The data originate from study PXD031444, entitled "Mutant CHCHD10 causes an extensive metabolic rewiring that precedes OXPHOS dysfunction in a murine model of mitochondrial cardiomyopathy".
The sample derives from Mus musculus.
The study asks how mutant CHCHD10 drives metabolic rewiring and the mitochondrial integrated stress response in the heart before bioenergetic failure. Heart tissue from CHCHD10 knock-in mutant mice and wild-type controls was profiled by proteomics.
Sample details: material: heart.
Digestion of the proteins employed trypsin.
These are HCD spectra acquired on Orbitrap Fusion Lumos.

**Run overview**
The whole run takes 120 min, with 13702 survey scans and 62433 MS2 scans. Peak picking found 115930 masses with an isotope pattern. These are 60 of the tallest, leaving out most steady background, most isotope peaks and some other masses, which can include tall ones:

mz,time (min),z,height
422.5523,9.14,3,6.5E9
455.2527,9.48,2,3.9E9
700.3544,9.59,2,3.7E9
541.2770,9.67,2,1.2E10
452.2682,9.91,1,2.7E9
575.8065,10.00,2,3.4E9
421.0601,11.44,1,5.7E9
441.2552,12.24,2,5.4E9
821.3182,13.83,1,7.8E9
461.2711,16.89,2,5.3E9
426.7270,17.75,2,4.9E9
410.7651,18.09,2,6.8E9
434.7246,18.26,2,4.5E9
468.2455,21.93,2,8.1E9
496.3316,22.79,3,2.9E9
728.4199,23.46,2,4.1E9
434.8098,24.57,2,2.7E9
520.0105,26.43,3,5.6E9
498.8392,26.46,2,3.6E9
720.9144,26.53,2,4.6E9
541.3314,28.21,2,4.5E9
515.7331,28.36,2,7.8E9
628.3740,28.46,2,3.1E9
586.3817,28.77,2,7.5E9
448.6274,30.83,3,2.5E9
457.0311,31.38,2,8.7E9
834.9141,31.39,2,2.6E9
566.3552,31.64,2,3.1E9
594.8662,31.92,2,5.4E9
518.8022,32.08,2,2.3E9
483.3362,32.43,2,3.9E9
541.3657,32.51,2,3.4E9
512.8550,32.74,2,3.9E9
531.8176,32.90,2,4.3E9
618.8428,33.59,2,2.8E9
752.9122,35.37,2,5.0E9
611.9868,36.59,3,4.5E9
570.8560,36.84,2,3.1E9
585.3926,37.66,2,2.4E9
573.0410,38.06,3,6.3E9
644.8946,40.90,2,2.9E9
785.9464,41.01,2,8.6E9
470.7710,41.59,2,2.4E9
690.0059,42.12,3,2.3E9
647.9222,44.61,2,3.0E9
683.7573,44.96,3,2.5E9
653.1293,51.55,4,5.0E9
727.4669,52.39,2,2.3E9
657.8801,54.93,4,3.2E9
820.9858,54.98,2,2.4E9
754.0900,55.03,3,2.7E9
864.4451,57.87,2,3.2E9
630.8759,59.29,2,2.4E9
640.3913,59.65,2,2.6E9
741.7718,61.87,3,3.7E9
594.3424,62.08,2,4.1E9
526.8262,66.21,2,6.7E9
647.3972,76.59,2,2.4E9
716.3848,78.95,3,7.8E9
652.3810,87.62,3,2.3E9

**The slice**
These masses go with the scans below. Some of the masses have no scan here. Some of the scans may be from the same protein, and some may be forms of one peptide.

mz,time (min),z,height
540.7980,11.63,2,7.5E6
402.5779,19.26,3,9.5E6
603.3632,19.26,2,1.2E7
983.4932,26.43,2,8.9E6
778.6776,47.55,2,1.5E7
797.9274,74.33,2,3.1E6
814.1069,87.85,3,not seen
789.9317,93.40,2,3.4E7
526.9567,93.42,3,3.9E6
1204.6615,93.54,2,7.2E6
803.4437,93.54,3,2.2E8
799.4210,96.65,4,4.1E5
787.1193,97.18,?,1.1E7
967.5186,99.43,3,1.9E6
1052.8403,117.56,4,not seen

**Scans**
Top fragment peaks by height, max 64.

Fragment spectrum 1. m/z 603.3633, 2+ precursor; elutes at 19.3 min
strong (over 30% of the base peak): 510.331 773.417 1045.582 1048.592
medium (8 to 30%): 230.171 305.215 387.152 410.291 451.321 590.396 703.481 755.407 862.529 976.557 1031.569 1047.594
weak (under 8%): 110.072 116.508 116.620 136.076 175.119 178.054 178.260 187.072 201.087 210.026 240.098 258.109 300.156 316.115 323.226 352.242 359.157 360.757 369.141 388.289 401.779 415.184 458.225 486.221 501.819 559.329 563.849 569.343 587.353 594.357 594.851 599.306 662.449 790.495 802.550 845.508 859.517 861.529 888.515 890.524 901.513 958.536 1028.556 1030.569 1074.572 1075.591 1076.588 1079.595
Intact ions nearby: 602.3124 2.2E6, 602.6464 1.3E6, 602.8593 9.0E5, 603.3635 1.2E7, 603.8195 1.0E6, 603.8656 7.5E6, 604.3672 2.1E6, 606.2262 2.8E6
Hits:
1. ADAEVLRK[TMTpro] [98%]
Fragment ions: 510.331 (y6++), 451.321 (y1), 703.481 (y3-NH3), 410.291 (y4++), 590.396 (y2-NH3), 387.152 (b4), 755.407 (b7), 305.215 (tag ion), 258.109 (b3), 486.221 (b5), 802.550 (y4-NH3), 300.156 (internal AEV), 187.072 (b2), 316.115 (internal DAE), 359.157 (a4), 458.225 (a5), 401.779 (y4-NH3++), 594.851 (parent-NH3++), 559.329 (y7-NH3++), 594.357 (parent-H2O++), 599.306 (b6), 415.184 (internal DAEV), 369.141 (b4-H2O), 501.819 (y6-NH3++), 240.098 (b3-H2O)

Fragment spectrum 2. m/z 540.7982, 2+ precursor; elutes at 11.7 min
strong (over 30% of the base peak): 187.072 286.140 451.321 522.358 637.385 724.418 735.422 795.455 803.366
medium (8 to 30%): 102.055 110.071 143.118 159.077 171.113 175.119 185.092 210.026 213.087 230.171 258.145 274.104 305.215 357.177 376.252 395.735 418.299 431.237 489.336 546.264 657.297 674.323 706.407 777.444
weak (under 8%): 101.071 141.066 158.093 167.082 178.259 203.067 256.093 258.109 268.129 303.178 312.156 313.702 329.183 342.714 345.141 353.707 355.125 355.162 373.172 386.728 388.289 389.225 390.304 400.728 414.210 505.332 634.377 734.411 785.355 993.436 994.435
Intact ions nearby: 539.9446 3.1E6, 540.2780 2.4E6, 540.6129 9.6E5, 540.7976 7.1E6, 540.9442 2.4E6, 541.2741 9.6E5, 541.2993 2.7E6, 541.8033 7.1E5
Hits:
1. GEVASDAK[TMTpro] [99%]
Fragment ions: 724.418 (y4), 522.358 (y2), 187.072 (b2), 451.321 (y1), 286.140 (b3), 795.455 (y5), 637.385 (y3), 159.077 (a2), 258.145 (a3), 274.104 (internal ASD), 305.215 (tag ion), 171.113 (internal VA), 357.177 (b4), 706.407 (y4-H2O), 143.118 (internal VA-CO), 102.055 (imm E), 777.444 (y5-H2O), 256.093 (internal ASD-H2O), 505.332 (y2-NH3), 345.141 (internal ASDA), 389.225 (y5-H2O++), 268.129 (b3-H2O), 373.172 (internal VASD), 203.067 (internal SD), 329.183 (a4), 353.707 (y4-H2O++)

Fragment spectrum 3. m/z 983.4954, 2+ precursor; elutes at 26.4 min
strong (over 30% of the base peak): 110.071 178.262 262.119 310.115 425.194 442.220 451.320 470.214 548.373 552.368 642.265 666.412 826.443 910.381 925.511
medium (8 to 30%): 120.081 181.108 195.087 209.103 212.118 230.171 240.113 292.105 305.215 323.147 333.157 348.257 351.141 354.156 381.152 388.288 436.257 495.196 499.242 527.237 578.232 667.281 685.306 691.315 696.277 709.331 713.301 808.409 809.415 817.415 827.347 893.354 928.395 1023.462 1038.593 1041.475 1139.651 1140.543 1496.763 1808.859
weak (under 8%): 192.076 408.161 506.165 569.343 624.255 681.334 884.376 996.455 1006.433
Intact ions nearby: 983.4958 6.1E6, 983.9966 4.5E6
Hits:
1. FNAHGDANTIVC[Carbamidomethyl]NTK[TMTpro] [99%]
Fragment ions: 110.071 (imm H), 826.443 (y4), 925.511 (y5), 442.220 (a4), 451.320 (y1), 642.265 (b6), 552.368 (y2), 910.381 (b9-H2O), 470.214 (b4), 666.412 (y3), 262.119 (b2), 310.115 (internal HGD), 827.347 (b8), 305.215 (tag ion), 181.108 (internal AH-CO), 381.152 (internal AHGD), 527.237 (b5), 1038.593 (y6), 928.395 (b9), 1139.651 (y7), 209.103 (internal AH), 1023.462 (b10-H2O), 713.301 (b7), 1140.543 (b11), 809.415 (y4-NH3), 195.087 (internal HG), 817.415 (y12++), 120.081 (imm F), 1041.475 (b10), 1496.763 (y11), 685.306 (a7), 333.157 (b3), 499.242 (a5), 323.147 (internal NAH), 696.277 (b7-NH3), 808.409 (y12-H2O++), 624.255 (b6-H2O)

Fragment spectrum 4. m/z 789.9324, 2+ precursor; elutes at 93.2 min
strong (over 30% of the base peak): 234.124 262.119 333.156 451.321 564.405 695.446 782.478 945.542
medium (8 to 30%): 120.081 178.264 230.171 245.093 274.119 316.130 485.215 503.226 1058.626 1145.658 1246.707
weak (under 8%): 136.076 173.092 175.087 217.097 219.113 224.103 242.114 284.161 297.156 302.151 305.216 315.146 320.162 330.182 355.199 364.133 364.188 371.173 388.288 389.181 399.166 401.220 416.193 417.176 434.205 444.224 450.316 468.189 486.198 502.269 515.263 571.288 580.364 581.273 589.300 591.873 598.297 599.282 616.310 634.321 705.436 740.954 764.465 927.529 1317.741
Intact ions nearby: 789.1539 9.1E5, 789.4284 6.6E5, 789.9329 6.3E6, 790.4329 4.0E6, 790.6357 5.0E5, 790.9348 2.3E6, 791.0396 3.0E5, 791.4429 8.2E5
Hits:
1. NFATSLYSMIK[TMTpro] [99%]
Fragment ions: 451.321 (y1), 782.478 (y4), 945.542 (y5), 564.405 (y2), 262.119 (b2), 333.156 (b3), 234.124 (a2), 695.446 (y3), 1058.626 (y6), 1145.658 (y7), 120.081 (imm F), 503.226 (b5-H2O), 1246.707 (y8), 245.093 (b2-NH3), 316.130 (b3-NH3), 305.216 (tag ion), 616.310 (b6-H2O), 173.092 (internal AT), 416.193 (b4-H2O), 136.076 (imm Y), 434.205 (b4), 315.146 (b3-H2O), 417.176 (b4-NH3), 302.151 (internal FAT-H2O), 927.529 (y5-H2O), 320.162 (internal FAT), 1317.741 (y9), 219.113 (internal FA), 764.465 (y4-H2O), 364.188 (internal SLY), 634.321 (b6)

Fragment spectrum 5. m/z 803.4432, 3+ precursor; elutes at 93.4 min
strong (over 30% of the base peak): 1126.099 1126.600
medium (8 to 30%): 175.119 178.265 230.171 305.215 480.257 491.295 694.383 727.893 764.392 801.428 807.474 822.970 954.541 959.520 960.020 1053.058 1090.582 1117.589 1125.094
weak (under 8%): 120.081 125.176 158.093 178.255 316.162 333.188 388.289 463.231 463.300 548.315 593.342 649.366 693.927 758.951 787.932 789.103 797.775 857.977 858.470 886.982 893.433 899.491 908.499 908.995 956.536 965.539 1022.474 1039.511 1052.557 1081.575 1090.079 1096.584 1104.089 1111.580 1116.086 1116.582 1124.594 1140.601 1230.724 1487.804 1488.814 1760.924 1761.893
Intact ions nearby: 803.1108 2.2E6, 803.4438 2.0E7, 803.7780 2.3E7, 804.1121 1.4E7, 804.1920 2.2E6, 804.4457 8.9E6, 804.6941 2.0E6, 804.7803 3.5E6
Hits:
1. [TMTpro]-WGTDEEK[TMTpro]FITIFGTR [99%]
Fragment ions: 764.392 (b4), 960.020 (y14++ isotope), 727.893 (b7++), 491.295 (b1), 822.970 (y11++), 175.119 (y1), 305.215 (tag ion), 694.383 (y6), 959.520 (y14++), 480.257 (y4), 801.428 (b8++), 807.474 (y7), 954.541 (y8), 463.300 (a1), 908.995 (b10++ isotope), 333.188 (y3), 593.342 (y5), 797.775 (parent-NH3+++), 1022.474 (b6), 120.081 (imm F), 463.231 (y4-NH3), 893.433 (b5), 908.499 (b10++), 548.315 (b2), 857.977 (b9++), 899.491 (b10-H2O++), 158.093 (y1-NH3), 649.366 (b3), 693.927 (y9++), 316.162 (y3-NH3)

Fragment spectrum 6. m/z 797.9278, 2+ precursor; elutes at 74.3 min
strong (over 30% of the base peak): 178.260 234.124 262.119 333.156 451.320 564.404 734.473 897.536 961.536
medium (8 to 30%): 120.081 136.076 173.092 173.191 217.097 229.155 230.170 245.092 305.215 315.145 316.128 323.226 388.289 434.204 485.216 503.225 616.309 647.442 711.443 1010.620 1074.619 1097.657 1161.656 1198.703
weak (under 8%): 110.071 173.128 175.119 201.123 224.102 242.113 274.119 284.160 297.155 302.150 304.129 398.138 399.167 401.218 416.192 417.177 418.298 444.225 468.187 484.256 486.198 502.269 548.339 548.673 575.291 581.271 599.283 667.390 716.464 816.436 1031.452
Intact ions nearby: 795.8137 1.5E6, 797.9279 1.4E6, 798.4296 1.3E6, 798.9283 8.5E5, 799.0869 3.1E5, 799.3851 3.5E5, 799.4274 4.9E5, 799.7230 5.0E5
Compared with scan 4, this peptide measures about 15.99 Da heavier. The peaks in common include scan 4's b2, b3, b4, y1 and y2. Moved by the same mass: scan 4's y3 to 711.443, y5 to 961.536, y6 to 1074.619, y7 to 1161.656.
Hits:
1. NFATSLYSM[Oxidation]IK[TMTpro] [99%]
Fragment ions: 451.320 (y1), 262.119 (b2), 897.536 (y5-CH4SO), 734.473 (y4-CH4SO), 564.404 (y2), 234.124 (a2), 333.156 (b3), 961.536 (y5), 647.442 (y3-CH4SO), 305.215 (tag ion), 120.081 (imm F), 1010.620 (y6-CH4SO), 136.076 (imm Y), 711.443 (y3), 316.128 (b3-NH3), 1097.657 (y7-CH4SO), 245.092 (b2-NH3), 503.225 (b5-H2O), 616.309 (b6-H2O), 1074.619 (y6), 315.145 (b3-H2O), 434.204 (b4), 1161.656 (y7), 1198.703 (y8-CH4SO), 173.092 (internal AT), 416.192 (b4-H2O), 201.123 (internal SL), 417.177 (b4-NH3), 1031.452 (b9), 173.128 (internal SL-CO), 398.138 (internal YSM[Oxidation])

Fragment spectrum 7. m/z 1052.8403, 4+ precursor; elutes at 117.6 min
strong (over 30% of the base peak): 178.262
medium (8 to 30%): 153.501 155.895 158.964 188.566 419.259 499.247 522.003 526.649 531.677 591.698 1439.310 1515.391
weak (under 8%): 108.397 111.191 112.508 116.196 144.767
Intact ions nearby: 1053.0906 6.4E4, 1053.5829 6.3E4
Hits: none found

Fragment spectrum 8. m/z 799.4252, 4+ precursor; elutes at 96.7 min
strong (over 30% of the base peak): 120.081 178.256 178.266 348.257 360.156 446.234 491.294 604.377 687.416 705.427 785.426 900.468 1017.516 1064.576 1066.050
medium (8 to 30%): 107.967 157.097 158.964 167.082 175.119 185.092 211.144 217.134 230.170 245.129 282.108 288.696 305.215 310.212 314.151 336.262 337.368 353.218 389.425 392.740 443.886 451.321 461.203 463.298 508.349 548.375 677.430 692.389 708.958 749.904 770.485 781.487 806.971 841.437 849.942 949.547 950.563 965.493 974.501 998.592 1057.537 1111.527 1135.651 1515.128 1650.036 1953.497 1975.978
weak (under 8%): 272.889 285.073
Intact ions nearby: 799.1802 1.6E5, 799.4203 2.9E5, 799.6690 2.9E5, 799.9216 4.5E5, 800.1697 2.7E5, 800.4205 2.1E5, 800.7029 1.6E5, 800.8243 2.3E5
Hits:
1. [TMTpro]-WLTPFDPSFTEADTFHLDK[TMTpro]YR [90%]
Fragment ions: 705.427 (b3), 491.294 (b1), 604.377 (b2), 360.156 (internal PFD), 1066.050 (y15++), 900.468 (y12++), 1064.576 (b6), 687.416 (b3-H2O), 1017.516 (y14++), 120.081 (imm F), 785.426 (y10++), 849.942 (y11++), 770.485 (y3), 692.389 (y8++), 305.215 (tag ion), 463.298 (a1), 1135.651 (y6), 998.592 (y5), 1057.537 (y15-NH3++), 185.092 (internal PS), 217.134 (internal PF-CO), 749.904 (y9++), 245.129 (internal PF), 965.493 (y13-NH3++), 677.430 (a3), 949.547 (b5), 841.437 (y11-NH3++), 461.203 (internal TPFD), 175.119 (y1), 167.082 (internal PS-H2O), 157.097 (internal PS-CO)

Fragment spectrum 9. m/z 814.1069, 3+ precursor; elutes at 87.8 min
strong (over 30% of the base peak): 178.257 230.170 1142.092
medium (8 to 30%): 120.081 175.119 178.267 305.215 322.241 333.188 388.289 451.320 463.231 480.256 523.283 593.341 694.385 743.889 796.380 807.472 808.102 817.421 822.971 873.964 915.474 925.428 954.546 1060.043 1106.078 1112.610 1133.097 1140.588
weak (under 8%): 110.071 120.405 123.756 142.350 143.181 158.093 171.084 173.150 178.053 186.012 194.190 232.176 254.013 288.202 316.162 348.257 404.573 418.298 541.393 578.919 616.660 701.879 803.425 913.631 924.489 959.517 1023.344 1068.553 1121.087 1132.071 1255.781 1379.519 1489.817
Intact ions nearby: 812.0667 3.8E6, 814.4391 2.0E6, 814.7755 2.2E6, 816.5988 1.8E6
Against scan 5, this peptide measures about 31.99 Da heavier. The peaks in common include scan 5's y3, y4, y5, y6, y7, y8, y11++ and y14++. Shifted by that mass, divided by the ion's charge: scan 5's b1 to 523.283, b4 to 796.380, b5 to 925.428, b7++ to 743.889, b8++ to 817.421.
Hits:
1. [TMTpro]-W[Dioxidation]GTDEEK[TMTpro]FITIFGTR [90%]
Fragment ions: 822.971 (y11++), 694.385 (y6), 175.119 (y1), 796.380 (b4), 954.546 (y8), 305.215 (tag ion), 807.472 (y7), 743.889 (b7++), 873.964 (b9++), 480.256 (y4), 808.102 (parent-H2O+++), 120.081 (imm F), 817.421 (b8++), 333.188 (y3), 523.283 (b1), 915.474 (b10-H2O++), 593.341 (y5), 463.231 (y4-NH3), 925.428 (b5), 158.093 (y1-NH3), 924.489 (b10++), 959.517 (y14++), 316.162 (y3-NH3)

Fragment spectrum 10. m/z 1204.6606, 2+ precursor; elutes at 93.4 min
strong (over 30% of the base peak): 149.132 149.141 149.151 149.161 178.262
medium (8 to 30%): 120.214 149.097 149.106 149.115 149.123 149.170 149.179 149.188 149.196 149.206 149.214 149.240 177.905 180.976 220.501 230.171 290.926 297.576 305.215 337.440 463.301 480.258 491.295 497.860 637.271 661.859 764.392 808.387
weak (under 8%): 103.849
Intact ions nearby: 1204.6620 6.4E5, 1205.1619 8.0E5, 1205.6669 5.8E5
Same neutral mass as scan 5, at another charge and at about the same time. Shared peaks include scan 5's b1, b4 and y4.
Hits:
1. [TMTpro]-WGTDEEK[TMTpro]FITIFGTR [60%]
Fragment ions: 463.301 (a1), 491.295 (b1), 480.258 (y4), 305.215 (tag ion), 764.392 (b4)

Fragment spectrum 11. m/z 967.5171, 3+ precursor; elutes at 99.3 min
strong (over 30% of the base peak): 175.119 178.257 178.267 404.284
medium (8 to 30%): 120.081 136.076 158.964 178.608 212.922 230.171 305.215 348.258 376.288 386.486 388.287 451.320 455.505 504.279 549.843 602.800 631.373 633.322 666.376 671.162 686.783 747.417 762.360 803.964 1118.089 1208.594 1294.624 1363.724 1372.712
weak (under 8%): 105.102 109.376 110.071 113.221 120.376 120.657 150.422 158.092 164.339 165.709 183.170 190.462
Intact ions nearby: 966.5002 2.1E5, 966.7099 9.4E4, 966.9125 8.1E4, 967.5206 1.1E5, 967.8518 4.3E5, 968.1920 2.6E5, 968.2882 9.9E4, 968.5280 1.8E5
Hits:
1. [TMTpro]-VFDK[TMTpro]YMTISGFQIEETIDR [99%]
Fragment ions: 175.119 (y1), 404.284 (b1), 305.215 (tag ion), 666.376 (b3), 1294.624 (y11), 762.360 (y6), 633.322 (y5), 747.417 (b7++), 1363.724 (b18++), 376.288 (a1), 504.279 (y4), 1118.089 (y16++), 549.843 (b4++), 631.373 (b5++), 803.964 (b8++), 120.081 (imm F), 136.076 (imm Y), 158.092 (y1-NH3)

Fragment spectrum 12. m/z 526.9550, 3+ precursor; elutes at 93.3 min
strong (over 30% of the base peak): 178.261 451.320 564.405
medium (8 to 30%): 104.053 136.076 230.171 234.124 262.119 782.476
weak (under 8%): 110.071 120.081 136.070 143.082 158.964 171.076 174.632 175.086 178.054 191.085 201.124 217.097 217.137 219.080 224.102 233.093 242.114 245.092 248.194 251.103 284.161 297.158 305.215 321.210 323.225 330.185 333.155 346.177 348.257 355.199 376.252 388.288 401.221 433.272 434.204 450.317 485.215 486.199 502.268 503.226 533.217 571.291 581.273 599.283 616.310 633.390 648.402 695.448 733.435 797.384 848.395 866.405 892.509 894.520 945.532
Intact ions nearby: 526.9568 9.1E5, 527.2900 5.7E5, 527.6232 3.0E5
The same neutral mass as scan 4, at another charge and at about the same time. The peaks in common include scan 4's b2, b3, b4, y1, y2, y3, y4 and y5.
Hits:
1. NFATSLYSMIK[TMTpro] [99%]
Fragment ions: 451.320 (y1), 564.405 (y2), 136.076 (imm Y), 234.124 (a2), 104.053 (imm M), 262.119 (b2), 782.476 (y4), 120.081 (imm F), 305.215 (tag ion), 333.155 (b3), 695.448 (y3), 191.085 (internal SM-CO), 503.226 (b5-H2O), 616.310 (b6-H2O), 219.080 (internal SM), 434.204 (b4), 866.405 (b8-H2O), 201.124 (internal SL), 945.532 (y5), 245.092 (b2-NH3), 233.093 (internal YS-H2O), 797.384 (b7), 251.103 (internal YS)

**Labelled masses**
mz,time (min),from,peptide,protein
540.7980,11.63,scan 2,GEVASDAK[TMTpro],Lgals1
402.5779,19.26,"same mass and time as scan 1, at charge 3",ADAEVLRK[TMTpro],Anxa5
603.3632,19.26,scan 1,ADAEVLRK[TMTpro],Anxa5
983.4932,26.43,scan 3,FNAHGDANTIVC[Carbamidomethyl]NTK[TMTpro],Lgals1
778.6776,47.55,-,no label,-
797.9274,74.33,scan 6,NFATSLYSM[Oxidation]IK[TMTpro],Anxa5
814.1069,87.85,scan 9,[TMTpro]-W[Dioxidation]GTDEEK[TMTpro]FITIFGTR,Anxa5
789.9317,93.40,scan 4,NFATSLYSMIK[TMTpro],Anxa5
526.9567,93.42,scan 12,NFATSLYSMIK[TMTpro],Anxa5
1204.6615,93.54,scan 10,[TMTpro]-WGTDEEK[TMTpro]FITIFGTR (uncertain),"Anxa5, if the peptide is right"
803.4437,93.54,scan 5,[TMTpro]-WGTDEEK[TMTpro]FITIFGTR,Anxa5
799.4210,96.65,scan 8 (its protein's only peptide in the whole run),[TMTpro]-WLTPFDPSFTEADTFHLDK[TMTpro]YR,Serpina10 (rests on one peptide)
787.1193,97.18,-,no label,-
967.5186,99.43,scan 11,[TMTpro]-VFDK[TMTpro]YMTISGFQIEETIDR,Anxa5
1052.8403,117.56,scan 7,no label,-

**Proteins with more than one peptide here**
- Scans 1, 4, 5, 6, 9, 11 and 12: 4 peptides of Annexin A5 (Anxa5, P48036). These scans cover residues 17-24, 185-199, 207-225 and 289-299 of its 319 residues. Scan 10 may belong here too.
- Scans 2 and 3: 2 peptides of Galectin-1 (Lgals1, P16045). These scans cover residues 22-29 and 50-64 of its 135 residues.